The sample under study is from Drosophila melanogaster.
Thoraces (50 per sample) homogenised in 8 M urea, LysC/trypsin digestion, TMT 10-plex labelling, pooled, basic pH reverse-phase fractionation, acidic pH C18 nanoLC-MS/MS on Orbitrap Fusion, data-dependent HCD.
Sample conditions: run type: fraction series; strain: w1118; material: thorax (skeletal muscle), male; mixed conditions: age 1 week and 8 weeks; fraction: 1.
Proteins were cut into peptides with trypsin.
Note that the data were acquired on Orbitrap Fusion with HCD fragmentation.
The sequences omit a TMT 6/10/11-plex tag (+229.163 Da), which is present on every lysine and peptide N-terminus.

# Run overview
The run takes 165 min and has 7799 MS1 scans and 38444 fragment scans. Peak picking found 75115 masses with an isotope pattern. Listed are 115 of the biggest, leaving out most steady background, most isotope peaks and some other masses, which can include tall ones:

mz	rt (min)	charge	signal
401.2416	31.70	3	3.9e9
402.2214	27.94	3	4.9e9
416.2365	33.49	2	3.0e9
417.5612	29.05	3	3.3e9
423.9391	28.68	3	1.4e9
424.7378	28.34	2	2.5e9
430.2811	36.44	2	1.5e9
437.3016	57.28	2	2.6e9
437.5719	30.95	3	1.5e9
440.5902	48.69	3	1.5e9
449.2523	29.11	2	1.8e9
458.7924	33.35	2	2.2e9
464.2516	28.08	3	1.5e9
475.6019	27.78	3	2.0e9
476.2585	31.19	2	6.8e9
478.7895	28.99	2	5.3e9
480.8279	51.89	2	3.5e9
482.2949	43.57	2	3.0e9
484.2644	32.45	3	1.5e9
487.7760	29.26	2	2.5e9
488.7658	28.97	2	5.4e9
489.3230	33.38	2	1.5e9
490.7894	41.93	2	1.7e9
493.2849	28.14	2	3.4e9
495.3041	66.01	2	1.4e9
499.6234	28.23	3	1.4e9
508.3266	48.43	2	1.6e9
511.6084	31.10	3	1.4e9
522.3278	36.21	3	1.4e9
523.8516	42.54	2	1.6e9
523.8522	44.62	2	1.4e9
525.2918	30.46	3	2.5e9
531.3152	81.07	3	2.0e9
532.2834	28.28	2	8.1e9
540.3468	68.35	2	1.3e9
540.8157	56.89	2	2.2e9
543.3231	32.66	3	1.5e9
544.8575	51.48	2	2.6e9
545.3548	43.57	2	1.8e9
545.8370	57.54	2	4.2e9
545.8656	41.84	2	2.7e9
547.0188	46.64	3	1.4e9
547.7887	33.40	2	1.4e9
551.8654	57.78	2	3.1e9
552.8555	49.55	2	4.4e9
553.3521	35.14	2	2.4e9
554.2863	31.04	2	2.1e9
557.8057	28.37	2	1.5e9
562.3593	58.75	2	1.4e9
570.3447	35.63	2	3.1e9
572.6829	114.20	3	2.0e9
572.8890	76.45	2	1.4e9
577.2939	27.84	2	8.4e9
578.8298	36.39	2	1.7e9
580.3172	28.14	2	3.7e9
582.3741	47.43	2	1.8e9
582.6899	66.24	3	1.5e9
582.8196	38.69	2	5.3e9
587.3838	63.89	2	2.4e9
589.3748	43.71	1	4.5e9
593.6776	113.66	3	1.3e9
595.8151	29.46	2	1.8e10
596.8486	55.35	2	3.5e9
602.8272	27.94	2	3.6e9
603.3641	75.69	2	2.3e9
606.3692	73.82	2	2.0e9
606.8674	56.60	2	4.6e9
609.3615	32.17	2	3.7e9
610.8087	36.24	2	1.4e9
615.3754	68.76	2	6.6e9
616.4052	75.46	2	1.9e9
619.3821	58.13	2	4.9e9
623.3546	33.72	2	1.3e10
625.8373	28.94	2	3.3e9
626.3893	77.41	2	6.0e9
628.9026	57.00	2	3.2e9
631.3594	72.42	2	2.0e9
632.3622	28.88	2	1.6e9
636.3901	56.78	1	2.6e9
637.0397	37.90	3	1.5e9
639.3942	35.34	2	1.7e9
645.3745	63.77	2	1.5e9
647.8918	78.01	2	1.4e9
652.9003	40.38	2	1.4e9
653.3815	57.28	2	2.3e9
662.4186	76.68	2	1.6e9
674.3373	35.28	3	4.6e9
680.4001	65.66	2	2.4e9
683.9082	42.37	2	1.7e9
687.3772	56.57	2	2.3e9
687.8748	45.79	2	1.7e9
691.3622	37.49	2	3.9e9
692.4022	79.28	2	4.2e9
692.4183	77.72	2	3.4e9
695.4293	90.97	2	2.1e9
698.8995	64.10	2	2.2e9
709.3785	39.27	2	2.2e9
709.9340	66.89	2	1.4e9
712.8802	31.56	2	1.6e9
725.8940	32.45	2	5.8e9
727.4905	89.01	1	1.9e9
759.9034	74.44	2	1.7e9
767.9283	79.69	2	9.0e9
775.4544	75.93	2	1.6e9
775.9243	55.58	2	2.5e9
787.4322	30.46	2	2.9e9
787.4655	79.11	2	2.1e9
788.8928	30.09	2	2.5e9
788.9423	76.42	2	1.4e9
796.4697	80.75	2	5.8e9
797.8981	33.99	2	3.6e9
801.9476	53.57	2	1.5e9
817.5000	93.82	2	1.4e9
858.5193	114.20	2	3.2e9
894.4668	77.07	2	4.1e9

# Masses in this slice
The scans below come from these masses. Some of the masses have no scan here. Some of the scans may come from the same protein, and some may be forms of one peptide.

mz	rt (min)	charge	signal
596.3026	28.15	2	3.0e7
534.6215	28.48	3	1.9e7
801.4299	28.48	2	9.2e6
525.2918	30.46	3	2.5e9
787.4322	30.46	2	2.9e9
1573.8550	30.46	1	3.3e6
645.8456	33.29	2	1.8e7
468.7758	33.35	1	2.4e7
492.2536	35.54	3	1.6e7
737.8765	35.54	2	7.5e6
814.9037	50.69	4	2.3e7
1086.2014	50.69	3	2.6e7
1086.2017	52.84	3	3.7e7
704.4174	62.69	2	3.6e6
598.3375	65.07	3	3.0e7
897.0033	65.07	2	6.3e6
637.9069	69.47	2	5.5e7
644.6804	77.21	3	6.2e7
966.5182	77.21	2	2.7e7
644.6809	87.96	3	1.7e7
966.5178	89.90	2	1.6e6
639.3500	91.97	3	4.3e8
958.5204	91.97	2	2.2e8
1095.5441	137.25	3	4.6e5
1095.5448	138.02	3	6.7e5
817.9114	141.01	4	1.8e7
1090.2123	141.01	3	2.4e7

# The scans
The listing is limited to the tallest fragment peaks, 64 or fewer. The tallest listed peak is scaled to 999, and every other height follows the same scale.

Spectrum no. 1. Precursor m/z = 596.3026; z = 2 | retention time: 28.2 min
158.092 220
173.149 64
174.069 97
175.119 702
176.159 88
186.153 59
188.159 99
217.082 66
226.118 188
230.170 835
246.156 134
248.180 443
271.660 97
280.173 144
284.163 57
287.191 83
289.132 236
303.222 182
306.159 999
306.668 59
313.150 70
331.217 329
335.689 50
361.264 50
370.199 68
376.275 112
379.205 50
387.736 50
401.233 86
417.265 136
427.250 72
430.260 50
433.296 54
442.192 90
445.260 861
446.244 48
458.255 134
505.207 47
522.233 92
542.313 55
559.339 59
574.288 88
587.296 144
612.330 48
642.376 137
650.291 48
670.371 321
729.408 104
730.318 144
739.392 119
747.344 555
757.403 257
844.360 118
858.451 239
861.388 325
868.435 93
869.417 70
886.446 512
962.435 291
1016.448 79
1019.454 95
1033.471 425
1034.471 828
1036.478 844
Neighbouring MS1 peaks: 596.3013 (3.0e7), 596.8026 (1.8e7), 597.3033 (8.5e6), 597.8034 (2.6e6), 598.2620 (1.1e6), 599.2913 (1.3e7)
Sequences that fit:
  TNPQSEMR (0.99)
Ion assignments: 306.159 is y2; 445.260 is b2; 230.170 is intact tag; 175.119 is y1; 747.344 is y6; 886.446 is b6; 331.217 is b1; 861.388 is y7; 670.371 is b4; 757.403 is b5; 858.451 is a6; 289.132 is y2-NH3; 158.092 is y1-NH3; 226.118 is int(PQ); 303.222 is a1; 587.296 is prec-H2O++; 730.318 is y6-NH3; 642.376 is a4; 417.265 is a2; 739.392 is b5-H2O; 844.360 is y7-NH3; 729.408 is a5; 868.435 is b6-H2O; 522.233 is y4; 442.192 is int(PQSE); 427.250 is b2-H2O; 869.417 is b6-NH3; 313.150 is int(PQS); 217.082 is int(SE); 542.313 is b3; 650.291 is y5; 505.207 is y4-NH3

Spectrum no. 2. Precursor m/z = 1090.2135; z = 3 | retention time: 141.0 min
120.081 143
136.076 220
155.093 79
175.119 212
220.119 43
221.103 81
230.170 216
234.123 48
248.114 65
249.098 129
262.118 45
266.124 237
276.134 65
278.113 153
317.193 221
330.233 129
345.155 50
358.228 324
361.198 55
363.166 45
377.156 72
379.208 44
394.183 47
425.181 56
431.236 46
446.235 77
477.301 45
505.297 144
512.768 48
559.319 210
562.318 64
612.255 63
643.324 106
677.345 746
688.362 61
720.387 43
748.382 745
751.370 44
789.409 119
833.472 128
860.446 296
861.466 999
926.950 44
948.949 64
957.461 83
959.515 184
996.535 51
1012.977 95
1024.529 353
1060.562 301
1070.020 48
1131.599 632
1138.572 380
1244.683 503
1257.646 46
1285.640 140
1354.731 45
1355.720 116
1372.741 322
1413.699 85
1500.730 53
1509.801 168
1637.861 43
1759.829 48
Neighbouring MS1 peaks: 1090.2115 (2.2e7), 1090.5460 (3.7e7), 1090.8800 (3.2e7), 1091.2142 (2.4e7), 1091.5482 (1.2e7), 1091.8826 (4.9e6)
Sequences that fit:
  QFGDAIYNFQSMQHQIATVATEIEAAR (0.99)
Ion assignments: 861.466 is b6; 677.345 is b4; 748.382 is b5; 1131.599 is y11; 1244.683 is y12; 1138.572 is b8; 1024.529 is b7; 358.228 is b1; 1372.741 is y13; 1060.562 is y10; 860.446 is y8; 266.124 is int(QH); 317.193 is y3; 136.076 is Y immonium; 230.170 is intact tag; 175.119 is y1; 559.319 is y5; 959.515 is y9; 1509.801 is y14; 278.113 is int(YN); 505.297 is b2; 120.081 is F immonium; 1285.640 is b9; 330.233 is a1; 833.472 is a6; 789.409 is y7; 1355.720 is y13-NH3; 1012.977 is b15++; 1413.699 is b10; 446.235 is y4; 276.134 is int(FQ); 948.949 is b14++; 562.318 is b3; 688.362 is y6; 425.181 is int(YNF); 1500.730 is b11; 996.535 is a7; 345.155 is int(FQS-H2O); 1759.829 is b13; 234.123 is int(NF-CO); 394.183 is int(QHQ); 1257.646 is a9; 1354.731 is y13-H2O; 262.118 is int(NF); 477.301 is a2; 363.166 is int(FQS); 379.208 is int(HQI); 1637.861 is y15; 720.387 is a5

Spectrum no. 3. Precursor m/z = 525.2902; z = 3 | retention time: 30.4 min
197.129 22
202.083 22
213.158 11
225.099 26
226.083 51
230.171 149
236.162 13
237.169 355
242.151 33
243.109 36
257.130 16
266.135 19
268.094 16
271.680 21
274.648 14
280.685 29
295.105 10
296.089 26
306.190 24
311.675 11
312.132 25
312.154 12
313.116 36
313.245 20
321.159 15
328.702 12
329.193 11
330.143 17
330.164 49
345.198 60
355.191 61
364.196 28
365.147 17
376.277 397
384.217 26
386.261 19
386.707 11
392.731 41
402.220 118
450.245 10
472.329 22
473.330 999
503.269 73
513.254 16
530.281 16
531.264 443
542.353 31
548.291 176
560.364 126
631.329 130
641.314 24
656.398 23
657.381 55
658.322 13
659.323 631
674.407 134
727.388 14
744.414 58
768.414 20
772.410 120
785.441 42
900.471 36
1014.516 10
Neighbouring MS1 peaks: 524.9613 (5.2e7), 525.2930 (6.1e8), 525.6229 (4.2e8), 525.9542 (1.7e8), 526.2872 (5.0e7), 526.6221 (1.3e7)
Sequences that fit:
  DGEQIQNSPK (0.99)
Ion assignments: 473.330 is y2; 659.323 is b4; 531.264 is b3; 376.277 is y1; 237.169 is y2++; 230.171 is intact tag; 674.407 is y4; 631.329 is a4; 560.364 is y3; 772.410 is b5; 402.220 is b2; 503.269 is a3; 345.198 is b1; 744.414 is a5; 657.381 is y4-NH3; 785.441 is y5-NH3; 392.731 is y5-H2O++; 243.109 is int(QN); 900.471 is b6; 242.151 is int(QI); 542.353 is y3-H2O; 280.685 is y3++; 312.132 is int(QNS-H2O); 641.314 is b4-H2O; 656.398 is y4-H2O; 202.083 is int(NS); 271.680 is y3-H2O++; 330.143 is int(QNS); 513.254 is b3-H2O; 328.702 is y4-H2O++; 329.193 is y4-NH3++; 1014.516 is b7

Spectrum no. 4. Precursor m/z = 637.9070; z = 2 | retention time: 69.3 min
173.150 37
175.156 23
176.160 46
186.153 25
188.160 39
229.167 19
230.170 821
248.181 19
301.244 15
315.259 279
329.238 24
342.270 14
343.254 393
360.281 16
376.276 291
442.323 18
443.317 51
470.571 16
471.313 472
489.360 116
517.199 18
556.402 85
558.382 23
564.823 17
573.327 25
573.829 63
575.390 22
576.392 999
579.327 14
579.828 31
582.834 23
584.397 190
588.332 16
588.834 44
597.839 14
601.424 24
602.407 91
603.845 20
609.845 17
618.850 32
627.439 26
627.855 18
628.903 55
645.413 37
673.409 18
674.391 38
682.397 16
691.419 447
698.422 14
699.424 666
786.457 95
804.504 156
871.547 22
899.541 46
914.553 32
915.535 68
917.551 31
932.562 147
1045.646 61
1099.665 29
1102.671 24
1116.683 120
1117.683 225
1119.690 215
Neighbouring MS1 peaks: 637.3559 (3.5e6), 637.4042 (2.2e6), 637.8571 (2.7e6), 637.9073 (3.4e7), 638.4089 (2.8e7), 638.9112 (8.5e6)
Sequences that fit:
  IQLDSLK (0.99)
Ion assignments: 576.392 is y3; 230.170 is intact tag; 699.424 is b4; 471.313 is b2; 691.419 is y4; 343.254 is b1; 376.276 is y1; 315.259 is a1; 584.397 is b3; 804.504 is y5; 932.562 is y6; 489.360 is y2; 786.457 is b5; 556.402 is a3; 915.535 is y6-NH3; 628.903 is prec-H2O++; 443.317 is a2; 899.541 is b6; 674.391 is y4-NH3; 914.553 is y6-H2O; 558.382 is y3-H2O; 871.547 is a6; 673.409 is y4-H2O; 682.397 is b4-NH3

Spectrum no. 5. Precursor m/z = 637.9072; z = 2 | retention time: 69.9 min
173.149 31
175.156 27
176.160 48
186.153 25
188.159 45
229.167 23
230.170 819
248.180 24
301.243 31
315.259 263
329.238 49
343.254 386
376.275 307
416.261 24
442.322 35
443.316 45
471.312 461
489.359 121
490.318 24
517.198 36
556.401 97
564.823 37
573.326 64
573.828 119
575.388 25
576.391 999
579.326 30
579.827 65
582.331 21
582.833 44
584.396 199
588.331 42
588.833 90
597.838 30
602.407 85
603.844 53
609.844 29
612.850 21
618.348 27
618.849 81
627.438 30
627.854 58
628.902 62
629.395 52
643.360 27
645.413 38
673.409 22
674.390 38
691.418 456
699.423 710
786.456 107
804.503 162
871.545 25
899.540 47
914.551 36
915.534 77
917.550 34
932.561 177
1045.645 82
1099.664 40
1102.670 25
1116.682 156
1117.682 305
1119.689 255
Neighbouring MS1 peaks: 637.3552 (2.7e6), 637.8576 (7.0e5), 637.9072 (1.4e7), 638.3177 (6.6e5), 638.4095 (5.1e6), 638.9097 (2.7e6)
Same precursor as scan 4. The peaks in common include scan 4's b5, b6, y1, y2, y3, y4, y5 and y6.
Sequences that fit:
  IQLDSLK (0.99)
Ion assignments: 576.391 is y3; 230.170 is intact tag; 699.423 is b4; 471.312 is b2; 691.418 is y4; 343.254 is b1; 376.275 is y1; 315.259 is a1; 584.396 is b3; 932.561 is y6; 804.503 is y5; 489.359 is y2; 786.456 is b5; 556.401 is a3; 915.534 is y6-NH3; 628.902 is prec-H2O++; 629.395 is prec-NH3++; 899.540 is b6; 443.316 is a2; 674.390 is y4-NH3; 914.551 is y6-H2O; 871.545 is a6; 673.409 is y4-H2O

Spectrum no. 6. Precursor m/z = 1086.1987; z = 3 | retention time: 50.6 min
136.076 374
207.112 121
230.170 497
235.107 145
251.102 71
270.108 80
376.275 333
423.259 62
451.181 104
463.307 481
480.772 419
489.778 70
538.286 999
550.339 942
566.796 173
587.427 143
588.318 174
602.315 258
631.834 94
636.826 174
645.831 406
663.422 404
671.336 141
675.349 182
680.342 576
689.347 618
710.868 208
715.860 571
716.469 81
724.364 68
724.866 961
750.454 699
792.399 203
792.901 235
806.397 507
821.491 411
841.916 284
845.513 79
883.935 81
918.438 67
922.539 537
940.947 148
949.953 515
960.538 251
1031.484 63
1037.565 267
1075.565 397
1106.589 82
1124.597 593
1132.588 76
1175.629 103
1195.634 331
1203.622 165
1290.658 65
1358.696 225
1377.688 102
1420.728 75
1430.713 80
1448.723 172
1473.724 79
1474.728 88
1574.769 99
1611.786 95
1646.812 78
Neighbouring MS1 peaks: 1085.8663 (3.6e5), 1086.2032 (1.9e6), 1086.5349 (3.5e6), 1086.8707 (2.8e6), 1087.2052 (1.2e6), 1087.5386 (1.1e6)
Sequences that fit:
  KEEDDGASSAYATDYASDTASLSSK (0.99)
Ion assignments: 538.286 is b5++; 724.866 is b10++; 550.339 is y3; 750.454 is y5; 689.347 is b9++; 1124.597 is y9; 680.342 is b9-H2O++; 715.860 is b10-H2O++; 922.539 is y7; 949.953 is b14++; 806.397 is b11++; 230.170 is intact tag; 463.307 is y2; 480.772 is b4++; 821.491 is y6; 645.831 is b8++; 663.422 is y4; 1075.565 is b5; 136.076 is Y immonium; 376.275 is y1; 1195.634 is y10; 841.916 is b12++; 1037.565 is y8; 602.315 is b7++; 960.538 is b4; 1358.696 is y11; 636.826 is b8-H2O++; 566.796 is b6++; 1448.723 is b10; 1203.622 is b7; 940.947 is b14-H2O++; 235.107 is int(AY); 587.427 is b1; 671.336 is y11-NH3++; 207.112 is int(AY-CO); 451.181 is int(YATD); 1175.629 is a7; 1377.688 is b9; 1574.769 is y13; 1611.786 is b11; 1474.728 is y12 isotope; 1106.589 is y9-H2O; 716.469 is b2; 1430.713 is b10-H2O; 1473.724 is y12; 845.513 is b3; 1132.588 is b6; 1420.728 is a10; 1290.658 is b8; 1031.484 is b15++; 423.259 is b3++

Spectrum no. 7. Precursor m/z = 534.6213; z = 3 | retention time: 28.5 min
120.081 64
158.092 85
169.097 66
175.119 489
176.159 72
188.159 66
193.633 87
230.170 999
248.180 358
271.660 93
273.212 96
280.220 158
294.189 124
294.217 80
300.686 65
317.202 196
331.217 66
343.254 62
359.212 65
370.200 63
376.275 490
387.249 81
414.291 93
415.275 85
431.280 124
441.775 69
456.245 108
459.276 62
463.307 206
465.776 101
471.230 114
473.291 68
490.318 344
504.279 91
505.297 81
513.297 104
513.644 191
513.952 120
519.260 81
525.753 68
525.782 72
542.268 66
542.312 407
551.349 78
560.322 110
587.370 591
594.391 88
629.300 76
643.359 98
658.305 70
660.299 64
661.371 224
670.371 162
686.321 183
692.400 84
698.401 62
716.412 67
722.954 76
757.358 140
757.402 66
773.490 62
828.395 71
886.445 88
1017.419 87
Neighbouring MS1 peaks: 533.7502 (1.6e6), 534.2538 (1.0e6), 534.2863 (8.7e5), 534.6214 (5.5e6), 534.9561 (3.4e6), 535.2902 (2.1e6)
Sequences that fit:
  SPQQSEEPNK (0.99)
Ion assignments: 230.170 is intact tag; 587.370 is y3; 376.275 is y1; 542.312 is b3; 490.318 is y2; 317.202 is b1; 670.371 is b4; 294.189 is y3++; 886.445 is b6; 473.291 is y2-NH3; 716.412 is y4; 757.402 is b5; 698.401 is y4-H2O

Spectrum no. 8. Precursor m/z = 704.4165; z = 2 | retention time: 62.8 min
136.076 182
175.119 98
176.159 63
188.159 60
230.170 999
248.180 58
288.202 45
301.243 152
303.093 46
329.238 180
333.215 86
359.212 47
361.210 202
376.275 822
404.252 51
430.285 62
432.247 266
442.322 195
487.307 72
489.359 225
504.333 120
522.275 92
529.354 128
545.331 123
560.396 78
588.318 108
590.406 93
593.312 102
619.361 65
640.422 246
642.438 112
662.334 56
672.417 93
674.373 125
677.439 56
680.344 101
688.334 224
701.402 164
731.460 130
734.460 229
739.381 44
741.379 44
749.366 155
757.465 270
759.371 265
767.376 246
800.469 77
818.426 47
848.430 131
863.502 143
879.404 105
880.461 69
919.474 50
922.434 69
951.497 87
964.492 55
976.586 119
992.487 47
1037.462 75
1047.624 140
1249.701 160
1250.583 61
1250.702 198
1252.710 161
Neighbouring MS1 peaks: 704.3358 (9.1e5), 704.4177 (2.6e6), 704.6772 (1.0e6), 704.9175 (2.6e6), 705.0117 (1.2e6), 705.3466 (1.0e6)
Sequences that fit:
  MALEGSTIK (0.99)
Ion assignments: 230.170 is intact tag; 376.275 is y1; 432.247 is b2; 734.460 is y5; 489.359 is y2; 361.210 is b1; 863.502 is y6; 1047.624 is y8; 674.373 is b4; 545.331 is b3; 976.586 is y7; 590.406 is y3; 333.215 is a1; 677.439 is y4; 404.252 is a2; 919.474 is b7; 818.426 is b6

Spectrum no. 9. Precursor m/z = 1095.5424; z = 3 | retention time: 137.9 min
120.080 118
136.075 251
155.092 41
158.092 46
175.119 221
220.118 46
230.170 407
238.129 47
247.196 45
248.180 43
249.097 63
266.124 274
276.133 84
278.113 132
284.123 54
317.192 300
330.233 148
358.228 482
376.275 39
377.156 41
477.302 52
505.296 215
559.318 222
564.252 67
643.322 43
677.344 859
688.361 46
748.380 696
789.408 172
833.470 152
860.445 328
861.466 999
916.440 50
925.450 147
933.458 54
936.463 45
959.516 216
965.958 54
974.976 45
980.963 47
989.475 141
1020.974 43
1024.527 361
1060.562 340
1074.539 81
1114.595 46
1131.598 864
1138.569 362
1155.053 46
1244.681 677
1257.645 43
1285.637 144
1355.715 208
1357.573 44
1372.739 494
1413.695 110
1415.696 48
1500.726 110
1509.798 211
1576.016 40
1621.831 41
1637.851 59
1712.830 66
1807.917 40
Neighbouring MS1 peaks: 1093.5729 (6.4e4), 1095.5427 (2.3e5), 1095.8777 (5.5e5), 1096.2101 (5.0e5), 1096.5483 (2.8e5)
Relative to scan 2, the neutral mass is about 15.99 Da heavier. Recurring here: scan 2's y8, y9, y10, y11, y12, y13, y14 and y15. Moved by the same mass, divided by the ion's charge: that scan's b15++ to 1020.974.
Sequences that fit:
  QFGDAIYNFQSM[Oxidation]QHQIATVATEIEAAR (0.99)
Ion assignments: 861.466 is b6; 1131.598 is y11; 677.344 is b4; 748.380 is b5; 1244.681 is y12; 1372.739 is y13; 358.228 is b1; 230.170 is intact tag; 1138.569 is b8; 1024.527 is b7; 1060.562 is y10; 860.445 is y8; 317.192 is y3; 266.124 is int(QH); 136.075 is Y immonium; 559.318 is y5; 175.119 is y1; 959.516 is y9; 505.296 is b2; 1509.798 is y14; 1355.715 is y13-NH3; 789.408 is y7; 833.470 is a6; 330.233 is a1; 1285.637 is b9; 278.113 is int(YN); 120.080 is F immonium; 1500.726 is b11; 1413.695 is b10; 276.133 is int(FQ); 1637.851 is y15; 477.302 is a2; 238.129 is int(QH-CO); 688.361 is y6; 158.092 is y1-NH3; 1155.053 is b18-NH3++; 936.463 is y17++; 1020.974 is b15++; 1257.645 is a9; 1807.917 is y17-CH4SO

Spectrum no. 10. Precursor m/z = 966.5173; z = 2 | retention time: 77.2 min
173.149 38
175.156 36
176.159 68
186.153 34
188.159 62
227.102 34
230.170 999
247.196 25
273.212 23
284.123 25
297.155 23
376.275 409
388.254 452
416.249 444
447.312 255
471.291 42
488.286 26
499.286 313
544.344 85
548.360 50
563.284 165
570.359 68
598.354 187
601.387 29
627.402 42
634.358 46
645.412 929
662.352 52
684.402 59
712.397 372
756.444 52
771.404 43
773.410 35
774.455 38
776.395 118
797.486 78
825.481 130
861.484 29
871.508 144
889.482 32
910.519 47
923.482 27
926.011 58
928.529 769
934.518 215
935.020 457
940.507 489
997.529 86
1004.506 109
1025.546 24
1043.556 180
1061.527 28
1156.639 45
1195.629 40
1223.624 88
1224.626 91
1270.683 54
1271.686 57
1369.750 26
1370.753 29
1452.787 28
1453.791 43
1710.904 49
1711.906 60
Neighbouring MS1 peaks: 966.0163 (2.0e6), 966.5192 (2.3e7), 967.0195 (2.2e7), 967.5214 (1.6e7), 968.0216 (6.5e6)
Sequences that fit:
  WM[Oxidation]VNIDGPEPTAK (0.99)
Ion assignments: 230.170 is intact tag; 645.412 is y4; 928.529 is y7; 940.507 is b6-CH4SO; 935.020 is prec-CH4SO++ isotope; 388.254 is a1; 416.249 is b1; 376.275 is y1; 712.397 is b4-CH4SO; 499.286 is b2-CH4SO; 447.312 is y2; 934.518 is prec-CH4SO++; 598.354 is b3-CH4SO; 1043.556 is y8; 563.284 is b2; 871.508 is y6; 825.481 is b5-CH4SO; 776.395 is b4; 1004.506 is b6; 1224.626 is b9-CH4SO isotope; 1223.624 is b9-CH4SO; 997.529 is b7-CH4SO; 1271.686 is y10 isotope; 1270.683 is y10; 756.444 is y5-H2O; 662.352 is b3; 548.360 is y3; 910.519 is y7-H2O; 634.358 is a3; 1156.639 is y9; 1453.791 is y12-CH4SO isotope; 627.402 is y4-H2O; 774.455 is y5; 227.102 is int(PE); 889.482 is b5; 861.484 is a5; 1370.753 is y11 isotope; 1452.787 is y12-CH4SO; 1061.527 is b7; 1369.750 is y11; 284.123 is int(GPE); 1025.546 is y8-H2O

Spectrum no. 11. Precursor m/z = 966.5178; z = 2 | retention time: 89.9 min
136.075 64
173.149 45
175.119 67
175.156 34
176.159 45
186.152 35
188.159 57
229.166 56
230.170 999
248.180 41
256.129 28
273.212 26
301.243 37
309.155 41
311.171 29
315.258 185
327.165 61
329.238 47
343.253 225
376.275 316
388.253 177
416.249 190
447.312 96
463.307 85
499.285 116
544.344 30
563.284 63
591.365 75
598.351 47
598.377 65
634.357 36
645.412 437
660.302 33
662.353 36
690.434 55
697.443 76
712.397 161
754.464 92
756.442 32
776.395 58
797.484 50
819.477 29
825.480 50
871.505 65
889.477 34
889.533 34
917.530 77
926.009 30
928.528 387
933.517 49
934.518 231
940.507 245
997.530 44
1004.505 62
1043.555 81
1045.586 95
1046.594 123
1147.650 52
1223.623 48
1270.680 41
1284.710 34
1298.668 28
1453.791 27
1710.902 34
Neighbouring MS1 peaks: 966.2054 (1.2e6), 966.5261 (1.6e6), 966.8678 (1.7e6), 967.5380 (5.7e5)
The same precursor as scan 10, but 13 min later. Recurring here: that scan's b6, y1, y2, y4, y6, y7, y8 and y10.
Sequences that fit:
  WM[Oxidation]VNIDGPEPTAK (0.99)
Ion assignments: 230.170 is intact tag; 645.412 is y4; 928.528 is y7; 376.275 is y1; 940.507 is b6-CH4SO; 934.518 is prec-CH4SO++; 416.249 is b1; 388.253 is a1; 712.397 is b4-CH4SO; 499.285 is b2-CH4SO; 447.312 is y2; 1043.555 is y8; 871.505 is y6; 563.284 is b2; 1004.505 is b6; 776.395 is b4; 825.480 is b5-CH4SO; 1223.623 is b9-CH4SO; 598.351 is b3-CH4SO; 997.530 is b7-CH4SO; 1270.680 is y10; 662.353 is b3; 634.357 is a3; 889.477 is b5; 756.442 is y5-H2O

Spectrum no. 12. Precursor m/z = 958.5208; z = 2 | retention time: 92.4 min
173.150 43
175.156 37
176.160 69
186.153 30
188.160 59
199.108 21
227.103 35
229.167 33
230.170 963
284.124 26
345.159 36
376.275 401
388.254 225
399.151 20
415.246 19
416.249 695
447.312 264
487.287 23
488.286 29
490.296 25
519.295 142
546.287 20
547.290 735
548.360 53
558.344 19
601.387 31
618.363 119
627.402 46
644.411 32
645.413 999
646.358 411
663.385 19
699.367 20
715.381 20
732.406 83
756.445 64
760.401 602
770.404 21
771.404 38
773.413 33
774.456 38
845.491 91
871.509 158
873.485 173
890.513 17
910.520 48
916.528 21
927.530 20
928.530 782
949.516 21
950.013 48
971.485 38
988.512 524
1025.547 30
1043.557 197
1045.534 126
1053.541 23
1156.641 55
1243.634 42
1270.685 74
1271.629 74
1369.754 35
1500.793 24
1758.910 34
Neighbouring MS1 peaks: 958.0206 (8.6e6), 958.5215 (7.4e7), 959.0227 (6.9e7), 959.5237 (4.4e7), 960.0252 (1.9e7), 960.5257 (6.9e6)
Relative to scan 10, this peptide measures about 15.99 Da lighter. Recurring here: that scan's y4, y5, y6, y7, y8, y9, y10 and y11. Moved by the same mass: that scan's b2 to 547.290, b3 to 646.358, b4 to 760.401, b5 to 873.485, b6 to 988.512.
Sequences that fit:
  WMVNIDGPEPTAK (0.99)
Ion assignments: 645.413 is y4; 230.170 is intact tag; 928.530 is y7; 547.290 is b2; 416.249 is b1; 760.401 is b4; 988.512 is b6; 646.358 is b3; 376.275 is y1; 447.312 is y2; 388.254 is a1; 1043.557 is y8; 873.485 is b5; 871.509 is y6; 519.295 is a2; 1045.534 is b7; 618.363 is a3; 845.491 is a5; 732.406 is a4; 1270.685 is y10; 1271.629 is b9; 756.445 is y5-H2O; 1156.641 is y9; 548.360 is y3; 910.520 is y7-H2O; 950.013 is prec-NH3++; 627.402 is y4-H2O; 1243.634 is a9; 774.456 is y5; 971.485 is b6-NH3; 345.159 is int(MVN); 227.103 is int(PE); 1369.754 is y11; 1025.547 is y8-H2O; 284.124 is int(GPE); 1500.793 is y12; 949.516 is prec-H2O++; 199.108 is int(PT); 399.151 is int(DGPE)

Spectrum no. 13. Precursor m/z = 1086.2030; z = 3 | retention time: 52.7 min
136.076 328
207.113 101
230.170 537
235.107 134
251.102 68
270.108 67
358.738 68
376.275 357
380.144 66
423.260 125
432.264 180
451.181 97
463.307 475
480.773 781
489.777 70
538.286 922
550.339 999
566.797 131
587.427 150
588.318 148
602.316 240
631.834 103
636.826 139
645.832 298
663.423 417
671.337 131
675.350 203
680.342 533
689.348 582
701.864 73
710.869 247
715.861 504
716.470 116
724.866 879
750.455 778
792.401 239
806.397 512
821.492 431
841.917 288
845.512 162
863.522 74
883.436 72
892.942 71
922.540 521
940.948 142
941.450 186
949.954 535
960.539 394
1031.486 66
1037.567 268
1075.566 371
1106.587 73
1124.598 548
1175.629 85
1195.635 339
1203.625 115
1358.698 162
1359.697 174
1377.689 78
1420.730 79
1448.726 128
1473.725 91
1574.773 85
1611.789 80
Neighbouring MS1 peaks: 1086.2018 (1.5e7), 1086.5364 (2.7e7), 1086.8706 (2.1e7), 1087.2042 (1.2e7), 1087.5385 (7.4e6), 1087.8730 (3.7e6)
Same precursor as scan 6, but 2 min later. The peaks in common include that scan's y6, y7, y8, y9, y10, y11, y12 and y13.
Sequences that fit:
  KEEDDGASSAYATDYASDTASLSSK (0.99)
Ion assignments: 550.339 is y3; 538.286 is b5++; 724.866 is b10++; 480.773 is b4++; 750.455 is y5; 689.348 is b9++; 1124.598 is y9; 230.170 is intact tag; 949.954 is b14++; 680.342 is b9-H2O++; 922.540 is y7; 806.397 is b11++; 715.861 is b10-H2O++; 463.307 is y2; 821.492 is y6; 663.423 is y4; 960.539 is b4; 1075.566 is b5; 376.275 is y1; 1195.635 is y10; 136.076 is Y immonium; 645.832 is b8++; 841.917 is b12++; 1037.567 is y8; 602.316 is b7++; 941.450 is b14-H2O++ isotope; 1359.697 is y11 isotope; 845.512 is b3; 1358.698 is y11; 587.427 is b1; 940.948 is b14-H2O++; 636.826 is b8-H2O++; 235.107 is int(AY); 566.797 is b6++; 671.337 is y11-NH3++; 1448.726 is b10; 423.260 is b3++; 716.470 is b2; 1203.625 is b7; 207.113 is int(AY-CO); 451.181 is int(YATD); 1473.725 is y12; 1175.629 is a7; 1574.773 is y13; 1611.789 is b11; 1420.730 is a10; 1377.689 is b9; 1106.587 is y9-H2O; 883.436 is b13-H2O++; 358.738 is b2++; 380.144 is int(TDY); 1031.486 is b15++

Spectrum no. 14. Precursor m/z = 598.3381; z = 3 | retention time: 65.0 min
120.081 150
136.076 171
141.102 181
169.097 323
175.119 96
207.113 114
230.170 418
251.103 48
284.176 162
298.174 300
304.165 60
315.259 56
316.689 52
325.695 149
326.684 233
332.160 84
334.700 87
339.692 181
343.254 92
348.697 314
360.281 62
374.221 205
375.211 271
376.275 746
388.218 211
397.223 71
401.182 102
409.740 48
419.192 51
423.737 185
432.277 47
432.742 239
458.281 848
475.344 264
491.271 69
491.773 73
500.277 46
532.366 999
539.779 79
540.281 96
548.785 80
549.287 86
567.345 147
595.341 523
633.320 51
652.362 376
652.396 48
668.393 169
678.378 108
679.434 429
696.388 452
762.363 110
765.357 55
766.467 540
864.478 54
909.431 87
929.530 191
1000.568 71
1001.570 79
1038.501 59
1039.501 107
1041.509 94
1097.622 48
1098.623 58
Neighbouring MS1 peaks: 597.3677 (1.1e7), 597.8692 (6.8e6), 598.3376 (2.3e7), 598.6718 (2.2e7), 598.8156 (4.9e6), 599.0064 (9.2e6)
Sequences that fit:
  LDHTPAYSFGVK (0.99)
Ion assignments: 532.366 is y3; 458.281 is b2; 376.275 is y1; 766.467 is y5; 595.341 is b3; 696.388 is b4; 679.434 is y4; 230.170 is intact tag; 169.097 is int(PA); 348.697 is b4++; 298.174 is b3++; 475.344 is y2; 432.742 is b6++; 388.218 is b5-H2O++; 929.530 is y6; 423.737 is b6-H2O++; 339.692 is b4-H2O++; 141.102 is int(PA-CO); 136.076 is Y immonium; 668.393 is a4; 120.081 is F immonium; 567.345 is a3; 678.378 is b4-H2O; 343.254 is b1; 549.287 is b8-H2O++ isotope; 332.160 is int(PAY); 548.785 is b8-H2O++; 1001.570 is y7 isotope; 397.223 is b5++; 1000.568 is y7; 304.165 is int(FGV); 1098.623 is y8 isotope; 315.259 is a1; 864.478 is b6; 419.192 is int(PAYS); 1097.622 is y8; 251.103 is int(YS)

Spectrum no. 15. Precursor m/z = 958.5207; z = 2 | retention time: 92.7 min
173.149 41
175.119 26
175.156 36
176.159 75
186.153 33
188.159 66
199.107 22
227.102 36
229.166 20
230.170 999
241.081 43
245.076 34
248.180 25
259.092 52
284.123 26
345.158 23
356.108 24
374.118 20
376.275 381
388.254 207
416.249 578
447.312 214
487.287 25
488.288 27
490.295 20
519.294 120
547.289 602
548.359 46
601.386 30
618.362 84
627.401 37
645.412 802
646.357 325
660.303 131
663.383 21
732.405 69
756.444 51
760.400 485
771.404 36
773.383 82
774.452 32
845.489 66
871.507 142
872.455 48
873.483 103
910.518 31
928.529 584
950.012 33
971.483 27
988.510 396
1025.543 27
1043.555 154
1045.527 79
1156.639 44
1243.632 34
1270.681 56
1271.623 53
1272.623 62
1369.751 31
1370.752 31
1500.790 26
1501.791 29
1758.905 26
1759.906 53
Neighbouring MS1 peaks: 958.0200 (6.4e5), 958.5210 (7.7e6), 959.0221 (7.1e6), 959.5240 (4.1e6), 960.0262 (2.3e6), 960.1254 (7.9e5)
Same precursor as scan 12 and at about the same time. Shared peaks include scan 12's y5, y6, y7, y8, y9, y10, y11 and y12.
Sequences that fit:
  WMVNIDGPEPTAK (0.99)
Ion assignments: 230.170 is intact tag; 645.412 is y4; 547.289 is b2; 928.529 is y7; 416.249 is b1; 760.400 is b4; 988.510 is b6; 376.275 is y1; 646.357 is b3; 447.312 is y2; 388.254 is a1; 1043.555 is y8; 871.507 is y6; 519.294 is a2; 873.483 is b5; 618.362 is a3; 1045.527 is b7; 732.405 is a4; 845.489 is a5; 1272.623 is b9 isotope; 1270.681 is y10; 1271.623 is b9; 756.444 is y5-H2O; 548.359 is y3; 1156.639 is y9; 627.401 is y4-H2O; 227.102 is int(PE); 1243.632 is a9; 950.012 is prec-NH3++; 774.452 is y5; 1369.751 is y11; 1370.752 is y11 isotope; 910.518 is y7-H2O; 1501.791 is y12 isotope; 1025.543 is y8-H2O; 971.483 is b6-NH3; 284.123 is int(GPE); 1500.790 is y12; 345.158 is int(MVN); 199.107 is int(PT)

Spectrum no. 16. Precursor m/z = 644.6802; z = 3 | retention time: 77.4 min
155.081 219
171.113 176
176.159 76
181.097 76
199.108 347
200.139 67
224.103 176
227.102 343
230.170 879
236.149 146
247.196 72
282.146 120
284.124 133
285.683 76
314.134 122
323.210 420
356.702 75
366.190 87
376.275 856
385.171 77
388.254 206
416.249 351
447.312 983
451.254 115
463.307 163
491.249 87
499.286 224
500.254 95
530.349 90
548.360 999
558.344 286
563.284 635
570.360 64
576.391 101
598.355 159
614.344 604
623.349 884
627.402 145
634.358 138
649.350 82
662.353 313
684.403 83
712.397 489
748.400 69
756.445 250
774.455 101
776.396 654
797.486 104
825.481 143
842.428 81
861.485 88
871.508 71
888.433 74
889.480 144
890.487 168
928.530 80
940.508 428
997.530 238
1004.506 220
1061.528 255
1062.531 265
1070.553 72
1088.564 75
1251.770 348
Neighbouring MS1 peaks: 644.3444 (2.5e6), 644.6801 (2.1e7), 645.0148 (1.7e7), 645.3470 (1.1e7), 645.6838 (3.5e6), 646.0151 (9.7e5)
The same neutral mass as scan 10, in a different charge state and at about the same time. Recurring here: that scan's b6, b7, y1, y2, y3, y5, y6 and y7.
Sequences that fit:
  WM[Oxidation]VNIDGPEPTAK (0.99)
Ion assignments: 548.360 is y3; 447.312 is y2; 623.349 is prec-CH4SO+++; 230.170 is intact tag; 376.275 is y1; 776.396 is b4; 563.284 is b2; 712.397 is b4-CH4SO; 940.508 is b6-CH4SO; 323.210 is y4++; 416.249 is b1; 199.108 is int(PT); 227.102 is int(PE); 662.353 is b3; 1062.531 is b7 isotope; 1061.528 is b7; 756.445 is y5-H2O; 997.530 is b7-CH4SO; 499.286 is b2-CH4SO; 1004.506 is b6; 155.081 is int(GP); 388.254 is a1; 171.113 is int(PT-CO); 598.355 is b3-CH4SO; 627.402 is y4-H2O; 889.480 is b5; 825.481 is b5-CH4SO; 634.358 is a3; 284.124 is int(GPE); 774.455 is y5; 530.349 is y3-H2O; 861.485 is a5; 928.530 is y7; 181.097 is int(PT-H2O); 871.508 is y6; 748.400 is a4

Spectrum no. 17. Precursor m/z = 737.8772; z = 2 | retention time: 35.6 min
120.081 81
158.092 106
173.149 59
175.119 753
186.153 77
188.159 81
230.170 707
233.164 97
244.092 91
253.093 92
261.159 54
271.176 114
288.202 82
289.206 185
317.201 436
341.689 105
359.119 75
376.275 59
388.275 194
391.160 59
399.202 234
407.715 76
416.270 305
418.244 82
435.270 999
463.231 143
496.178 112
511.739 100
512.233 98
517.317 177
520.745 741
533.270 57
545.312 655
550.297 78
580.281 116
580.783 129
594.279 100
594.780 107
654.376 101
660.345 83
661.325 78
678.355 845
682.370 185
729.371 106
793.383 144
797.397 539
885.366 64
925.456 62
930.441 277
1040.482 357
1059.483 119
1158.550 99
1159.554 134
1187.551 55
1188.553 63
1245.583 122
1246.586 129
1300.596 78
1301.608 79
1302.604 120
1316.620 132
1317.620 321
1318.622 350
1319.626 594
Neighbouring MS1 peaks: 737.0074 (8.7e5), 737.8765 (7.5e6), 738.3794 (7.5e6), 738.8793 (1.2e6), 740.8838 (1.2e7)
Sequences that fit:
  SVEHDQDFLR (0.99)
Ion assignments: 435.270 is y3; 678.355 is y5; 175.119 is y1; 520.745 is b7++; 230.170 is intact tag; 545.312 is b3; 797.397 is b5; 317.201 is b1; 1040.482 is b7; 416.270 is b2; 930.441 is y7; 399.202 is b5++; 388.275 is a2; 289.206 is a1; 682.370 is b4; 517.317 is a3; 793.383 is y6; 463.231 is b6++; 1159.554 is a8; 1059.483 is y8; 271.176 is y2-NH3; 496.178 is int(HDQD); 594.780 is b8++ isotope; 158.092 is y1-NH3; 654.376 is a4; 594.279 is b8++; 511.739 is b7-H2O++; 1158.550 is y9; 512.233 is b7-NH3++; 233.164 is int(FL-CO); 253.093 is int(HD); 244.092 is int(DQ); 660.345 is y5-H2O; 418.244 is y3-NH3; 288.202 is y2; 120.081 is F immonium; 550.297 is y4; 661.325 is y5-NH3; 359.119 is int(DQD); 1188.553 is b8 isotope; 925.456 is b6; 391.160 is int(QDF); 533.270 is y4-NH3; 1187.551 is b8; 261.159 is int(FL)

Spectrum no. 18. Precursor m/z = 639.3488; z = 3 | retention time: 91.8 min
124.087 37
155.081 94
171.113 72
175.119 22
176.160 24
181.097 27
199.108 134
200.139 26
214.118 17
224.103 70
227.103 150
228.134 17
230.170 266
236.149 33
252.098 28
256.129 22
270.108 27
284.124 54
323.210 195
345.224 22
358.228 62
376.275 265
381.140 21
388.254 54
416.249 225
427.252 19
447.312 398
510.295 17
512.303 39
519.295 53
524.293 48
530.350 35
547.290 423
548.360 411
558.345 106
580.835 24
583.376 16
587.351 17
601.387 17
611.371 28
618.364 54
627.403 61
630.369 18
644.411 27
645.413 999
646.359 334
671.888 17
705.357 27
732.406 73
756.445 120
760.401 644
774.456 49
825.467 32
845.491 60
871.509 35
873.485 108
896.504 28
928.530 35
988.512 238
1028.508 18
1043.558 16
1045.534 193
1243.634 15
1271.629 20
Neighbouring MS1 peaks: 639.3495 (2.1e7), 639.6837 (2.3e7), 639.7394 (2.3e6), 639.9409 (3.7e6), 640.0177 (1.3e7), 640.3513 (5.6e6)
Same neutral mass as scan 15, at another charge. The peaks in common include scan 15's y1, y2, y3, y4, y5, y6, y7 and y8.
Sequences that fit:
  WMVNIDGPEPTAK (0.99)
Ion assignments: 645.413 is y4; 760.401 is b4; 547.290 is b2; 548.360 is y3; 447.312 is y2; 646.359 is b3; 230.170 is intact tag; 376.275 is y1; 988.512 is b6; 416.249 is b1; 323.210 is y4++; 1045.534 is b7; 227.103 is int(PE); 199.108 is int(PT); 756.445 is y5-H2O; 873.485 is b5; 155.081 is int(GP); 732.406 is a4; 171.113 is int(PT-CO); 627.403 is y4-H2O; 845.491 is a5; 284.124 is int(GPE); 388.254 is a1; 618.364 is a3; 519.295 is a2; 774.456 is y5; 928.530 is y7; 530.350 is y3-H2O; 871.509 is y6; 181.097 is int(PT-H2O); 270.108 is int(DGP); 200.139 is int(NI-CO); 1271.629 is b9; 427.252 is y6-H2O++; 1028.508 is b7-NH3; 214.118 is int(VN); 228.134 is int(NI); 1043.558 is y8; 1243.634 is a9

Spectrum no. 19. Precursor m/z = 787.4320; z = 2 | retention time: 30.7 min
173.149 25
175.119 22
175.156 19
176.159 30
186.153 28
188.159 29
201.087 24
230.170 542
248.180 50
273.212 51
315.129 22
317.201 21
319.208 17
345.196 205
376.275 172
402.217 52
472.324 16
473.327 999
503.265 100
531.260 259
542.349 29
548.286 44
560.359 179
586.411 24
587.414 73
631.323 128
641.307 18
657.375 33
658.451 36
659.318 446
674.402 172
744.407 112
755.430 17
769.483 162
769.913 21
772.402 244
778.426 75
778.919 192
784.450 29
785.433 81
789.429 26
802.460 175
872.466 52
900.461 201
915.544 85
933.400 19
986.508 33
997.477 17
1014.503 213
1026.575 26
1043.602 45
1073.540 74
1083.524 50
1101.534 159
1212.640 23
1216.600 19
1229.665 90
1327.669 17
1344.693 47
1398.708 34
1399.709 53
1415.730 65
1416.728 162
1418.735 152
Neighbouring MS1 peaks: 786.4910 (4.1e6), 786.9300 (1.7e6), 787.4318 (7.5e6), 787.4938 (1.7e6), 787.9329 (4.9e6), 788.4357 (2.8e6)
The same neutral mass as scan 3, in a different charge state and at about the same time. The peaks in common include that scan's b4, b5, b6, b7, y1, y2, y3 and y4.
Sequences that fit:
  DGEQIQNSPK (0.99)
Ion assignments: 473.327 is y2; 230.170 is intact tag; 659.318 is b4; 531.260 is b3; 772.402 is b5; 1014.503 is b7; 345.196 is b1; 900.461 is b6; 778.919 is prec-NH3++; 560.359 is y3; 802.460 is y5; 674.402 is y4; 376.275 is y1; 1101.534 is b8; 631.323 is a4; 744.407 is a5; 503.265 is a3; 1229.665 is y9; 915.544 is y6; 785.433 is y5-NH3; 778.426 is prec-H2O++; 1073.540 is a8; 402.217 is b2; 872.466 is a6; 1083.524 is b8-H2O; 1043.602 is y7; 657.375 is y4-NH3; 986.508 is a7; 784.450 is y5-H2O; 542.349 is y3-H2O; 1026.575 is y7-NH3; 1212.640 is y9-NH3; 315.129 is int(GEQ); 317.201 is a1; 641.307 is b4-H2O; 997.477 is b7-NH3

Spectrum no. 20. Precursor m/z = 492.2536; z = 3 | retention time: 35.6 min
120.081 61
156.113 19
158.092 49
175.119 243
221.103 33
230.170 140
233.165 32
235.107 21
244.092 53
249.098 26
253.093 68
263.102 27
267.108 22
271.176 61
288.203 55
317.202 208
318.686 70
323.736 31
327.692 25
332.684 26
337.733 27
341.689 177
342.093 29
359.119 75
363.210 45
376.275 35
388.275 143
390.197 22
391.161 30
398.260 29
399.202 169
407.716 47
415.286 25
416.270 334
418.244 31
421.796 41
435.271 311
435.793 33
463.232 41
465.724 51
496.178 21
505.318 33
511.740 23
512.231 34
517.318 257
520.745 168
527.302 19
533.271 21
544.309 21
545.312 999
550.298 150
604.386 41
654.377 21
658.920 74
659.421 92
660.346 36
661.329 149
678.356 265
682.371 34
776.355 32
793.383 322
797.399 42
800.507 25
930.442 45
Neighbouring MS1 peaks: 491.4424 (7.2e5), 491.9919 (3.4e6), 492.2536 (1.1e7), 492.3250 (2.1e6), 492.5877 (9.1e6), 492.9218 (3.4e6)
The same neutral mass as scan 17, at another charge and at about the same time. Recurring here: scan 17's b7++, y1, y2, y3, y4, y5, y6 and y7.
Sequences that fit:
  SVEHDQDFLR (0.99)
Ion assignments: 545.312 is b3; 416.270 is b2; 793.383 is y6; 435.271 is y3; 678.356 is y5; 517.318 is a3; 175.119 is y1; 317.202 is b1; 341.689 is b4++; 399.202 is b5++; 520.745 is b7++; 550.298 is y4; 661.329 is y5-NH3; 388.275 is a2; 230.170 is intact tag; 359.119 is int(DQD); 253.093 is int(HD); 120.081 is F immonium; 271.176 is y2-NH3; 288.203 is y2; 244.092 is int(DQ); 465.724 is y7++; 158.092 is y1-NH3; 930.442 is y7; 797.399 is b5; 463.232 is b6++; 660.346 is y5-H2O; 682.371 is b4; 512.231 is b7-NH3++; 776.355 is y6-NH3; 418.244 is y3-NH3; 391.161 is int(QDF); 398.260 is b2-H2O; 263.102 is int(DF); 249.098 is int(EH-H2O); 332.684 is b4-H2O++; 511.740 is b7-H2O++; 390.197 is b5-H2O++; 267.108 is int(EH); 533.271 is y4-NH3; 496.178 is int(HDQD); 654.377 is a4; 235.107 is int(DF-CO); 527.302 is b3-H2O

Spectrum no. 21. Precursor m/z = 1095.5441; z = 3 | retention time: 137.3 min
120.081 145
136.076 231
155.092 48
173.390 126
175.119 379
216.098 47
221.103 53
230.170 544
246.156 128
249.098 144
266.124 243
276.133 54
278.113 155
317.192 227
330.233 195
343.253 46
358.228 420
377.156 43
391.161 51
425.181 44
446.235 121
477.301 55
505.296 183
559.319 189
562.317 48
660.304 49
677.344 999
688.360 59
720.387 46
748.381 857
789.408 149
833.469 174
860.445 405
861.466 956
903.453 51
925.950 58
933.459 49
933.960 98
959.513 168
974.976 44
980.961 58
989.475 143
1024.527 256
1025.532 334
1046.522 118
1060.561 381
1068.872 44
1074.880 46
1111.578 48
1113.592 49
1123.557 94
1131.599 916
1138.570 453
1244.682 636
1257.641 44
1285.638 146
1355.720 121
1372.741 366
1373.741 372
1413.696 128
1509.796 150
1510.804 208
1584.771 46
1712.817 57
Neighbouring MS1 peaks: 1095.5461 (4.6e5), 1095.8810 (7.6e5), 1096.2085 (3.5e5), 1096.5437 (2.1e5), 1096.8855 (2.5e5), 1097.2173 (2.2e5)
Same precursor as scan 9. Recurring here: that scan's y7, y8, y9, y10, y11, y12, y13 and y14.
Sequences that fit:
  QFGDAIYNFQSM[Oxidation]QHQIATVATEIEAAR (0.99)
Ion assignments: 677.344 is b4; 861.466 is b6; 1131.599 is y11; 748.381 is b5; 1244.682 is y12; 230.170 is intact tag; 1138.570 is b8; 358.228 is b1; 860.445 is y8; 1060.561 is y10; 175.119 is y1; 1373.741 is y13 isotope; 1372.741 is y13; 1024.527 is b7; 266.124 is int(QH); 136.076 is Y immonium; 317.192 is y3; 1510.804 is y14 isotope; 330.233 is a1; 559.319 is y5; 505.296 is b2; 833.469 is a6; 959.513 is y9; 278.113 is int(YN); 1509.796 is y14; 789.408 is y7; 1285.638 is b9; 120.081 is F immonium; 1413.696 is b10; 246.156 is y2; 446.235 is y4; 1355.720 is y13-NH3; 688.360 is y6; 477.301 is a2; 276.133 is int(FQ); 391.161 is int(FGDA); 1113.592 is y11-H2O; 562.317 is b3; 216.098 is int(QS); 720.387 is a5; 1257.641 is a9; 425.181 is int(YNF)

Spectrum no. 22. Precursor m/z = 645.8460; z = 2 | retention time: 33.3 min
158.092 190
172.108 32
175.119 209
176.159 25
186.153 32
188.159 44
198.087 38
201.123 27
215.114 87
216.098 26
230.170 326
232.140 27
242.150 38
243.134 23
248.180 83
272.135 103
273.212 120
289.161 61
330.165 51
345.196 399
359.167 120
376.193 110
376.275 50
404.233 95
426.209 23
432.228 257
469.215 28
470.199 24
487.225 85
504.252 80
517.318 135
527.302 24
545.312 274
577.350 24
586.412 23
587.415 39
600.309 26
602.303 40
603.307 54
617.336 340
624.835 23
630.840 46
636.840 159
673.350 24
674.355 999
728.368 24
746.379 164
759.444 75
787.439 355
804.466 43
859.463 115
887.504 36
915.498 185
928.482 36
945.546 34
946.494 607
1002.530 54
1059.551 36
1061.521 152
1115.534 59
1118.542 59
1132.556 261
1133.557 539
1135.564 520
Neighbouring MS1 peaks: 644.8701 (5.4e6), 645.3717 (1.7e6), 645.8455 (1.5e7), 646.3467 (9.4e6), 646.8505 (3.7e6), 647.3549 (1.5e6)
Sequences that fit:
  DSIEIQSGGR (0.99)
Ion assignments: 674.355 is b4; 946.494 is y9; 345.196 is b1; 787.439 is b5; 617.336 is y6; 230.170 is intact tag; 545.312 is b3; 432.228 is b2; 175.119 is y1; 158.092 is y1-NH3; 915.498 is b6; 746.379 is y7; 636.840 is prec-H2O++; 517.318 is a3; 359.167 is y4-NH3; 859.463 is y8; 376.193 is y4; 272.135 is y3-NH3; 404.233 is a2; 215.114 is y2-NH3; 487.225 is y5-NH3; 504.252 is y5; 759.444 is a5; 289.161 is y3; 1002.530 is b7; 330.165 is int(SIE); 198.087 is int(QS-H2O); 242.150 is int(IQ); 887.504 is a6; 1059.551 is b8; 928.482 is y9-H2O; 232.140 is y2; 201.123 is int(SI); 216.098 is int(QS); 600.309 is y6-NH3; 728.368 is y7-H2O; 527.302 is b3-H2O; 243.134 is int(IE)

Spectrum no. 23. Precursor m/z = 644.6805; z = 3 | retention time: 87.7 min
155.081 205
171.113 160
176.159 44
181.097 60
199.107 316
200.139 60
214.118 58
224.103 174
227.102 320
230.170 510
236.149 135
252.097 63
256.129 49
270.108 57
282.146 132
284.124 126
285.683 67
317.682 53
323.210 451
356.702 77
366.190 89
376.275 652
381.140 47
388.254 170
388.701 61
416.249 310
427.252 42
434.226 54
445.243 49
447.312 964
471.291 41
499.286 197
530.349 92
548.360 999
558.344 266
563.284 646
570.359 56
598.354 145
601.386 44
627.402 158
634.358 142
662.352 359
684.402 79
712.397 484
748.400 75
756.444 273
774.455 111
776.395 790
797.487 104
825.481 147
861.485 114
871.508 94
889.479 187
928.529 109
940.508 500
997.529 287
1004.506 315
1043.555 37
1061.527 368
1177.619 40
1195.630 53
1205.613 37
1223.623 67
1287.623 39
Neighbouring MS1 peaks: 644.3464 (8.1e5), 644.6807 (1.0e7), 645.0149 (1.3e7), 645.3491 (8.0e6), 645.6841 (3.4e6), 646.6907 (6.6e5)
The same neutral mass as scan 10, at another charge, but 10 min later. The peaks in common include scan 10's b7, y1, y2, y3, y5, y6, y7 and y8.
Sequences that fit:
  WM[Oxidation]VNIDGPEPTAK (0.99)
Ion assignments: 548.360 is y3; 447.312 is y2; 776.395 is b4; 376.275 is y1; 563.284 is b2; 230.170 is intact tag; 940.508 is b6-CH4SO; 712.397 is b4-CH4SO; 323.210 is y4++; 1061.527 is b7; 662.352 is b3; 227.102 is int(PE); 199.107 is int(PT); 1004.506 is b6; 416.249 is b1; 997.529 is b7-CH4SO; 756.444 is y5-H2O; 155.081 is int(GP); 499.286 is b2-CH4SO; 889.479 is b5; 388.254 is a1; 171.113 is int(PT-CO); 627.402 is y4-H2O; 825.481 is b5-CH4SO; 598.354 is b3-CH4SO; 634.358 is a3; 284.124 is int(GPE); 861.485 is a5; 774.455 is y5; 928.529 is y7; 871.508 is y6; 530.349 is y3-H2O; 748.400 is a4; 1223.623 is b9-CH4SO; 181.097 is int(PT-H2O); 214.118 is int(VN); 270.108 is int(DGP); 427.252 is y6-H2O++; 1287.623 is b9; 1043.555 is y8

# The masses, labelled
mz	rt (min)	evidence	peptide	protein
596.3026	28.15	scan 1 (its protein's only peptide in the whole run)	TNPQSEMR	rhea (rests on one peptide)
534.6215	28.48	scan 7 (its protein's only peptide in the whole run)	SPQQSEEPNK	LD03464p (Q52KA6) (rests on one peptide)
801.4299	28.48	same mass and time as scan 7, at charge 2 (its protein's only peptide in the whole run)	SPQQSEEPNK	LD03464p (Q52KA6) (rests on one peptide)
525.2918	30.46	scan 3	DGEQIQNSPK	Strn-Mlck
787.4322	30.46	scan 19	DGEQIQNSPK	Strn-Mlck
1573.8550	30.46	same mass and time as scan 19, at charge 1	DGEQIQNSPK	Strn-Mlck
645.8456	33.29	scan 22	DSIEIQSGGR	Strn-Mlck
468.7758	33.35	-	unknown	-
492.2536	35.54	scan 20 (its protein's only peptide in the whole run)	SVEHDQDFLR	mgr (rests on one peptide)
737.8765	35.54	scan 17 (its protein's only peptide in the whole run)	SVEHDQDFLR	mgr (rests on one peptide)
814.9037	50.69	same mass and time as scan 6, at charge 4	KEEDDGASSAYATDYASDTASLSSK	Strn-Mlck
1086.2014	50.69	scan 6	KEEDDGASSAYATDYASDTASLSSK	Strn-Mlck
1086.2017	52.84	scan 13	KEEDDGASSAYATDYASDTASLSSK	Strn-Mlck
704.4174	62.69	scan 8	MALEGSTIK	Strn-Mlck
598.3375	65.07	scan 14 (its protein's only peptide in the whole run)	LDHTPAYSFGVK	Uncharacterized protein, isoform I (M9PB71) (rests on one peptide)
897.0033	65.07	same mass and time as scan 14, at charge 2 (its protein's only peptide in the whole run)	LDHTPAYSFGVK	Uncharacterized protein, isoform I (M9PB71) (rests on one peptide)
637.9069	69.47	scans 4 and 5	IQLDSLK	Strn-Mlck
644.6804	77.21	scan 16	WM[Oxidation]VNIDGPEPTAK	Strn-Mlck
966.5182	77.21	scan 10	WM[Oxidation]VNIDGPEPTAK	Strn-Mlck
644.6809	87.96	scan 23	WM[Oxidation]VNIDGPEPTAK	Strn-Mlck
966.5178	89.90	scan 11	WM[Oxidation]VNIDGPEPTAK	Strn-Mlck
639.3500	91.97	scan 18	WMVNIDGPEPTAK	Strn-Mlck
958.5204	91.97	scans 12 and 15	WMVNIDGPEPTAK	Strn-Mlck
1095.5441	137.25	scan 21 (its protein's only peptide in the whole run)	QFGDAIYNFQSM[Oxidation]QHQIATVATEIEAAR	Short/branched chain specific acyl-CoA dehydrogenase, mitochondrial (Q95U46) (rests on one peptide)
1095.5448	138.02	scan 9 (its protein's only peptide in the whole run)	QFGDAIYNFQSM[Oxidation]QHQIATVATEIEAAR	Short/branched chain specific acyl-CoA dehydrogenase, mitochondrial (Q95U46) (rests on one peptide)
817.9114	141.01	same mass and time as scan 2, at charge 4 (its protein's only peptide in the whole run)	QFGDAIYNFQSMQHQIATVATEIEAAR	Short/branched chain specific acyl-CoA dehydrogenase, mitochondrial (Q95U46) (rests on one peptide)
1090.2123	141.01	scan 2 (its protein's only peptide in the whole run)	QFGDAIYNFQSMQHQIATVATEIEAAR	Short/branched chain specific acyl-CoA dehydrogenase, mitochondrial (Q95U46) (rests on one peptide)

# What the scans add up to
- Scans 3, 4, 5, 6, 8, 10, 11, 12, 13, 15, 16, 18, 19, 22 and 23: 6 peptides of Stretchin-Mlck, isoform R (Strn-Mlck, A1ZA73). These scans cover residues 662-668, 725-733, 1104-1113, 1214-1238, 1281-1290 and 1528-1540 of its 1918 residues.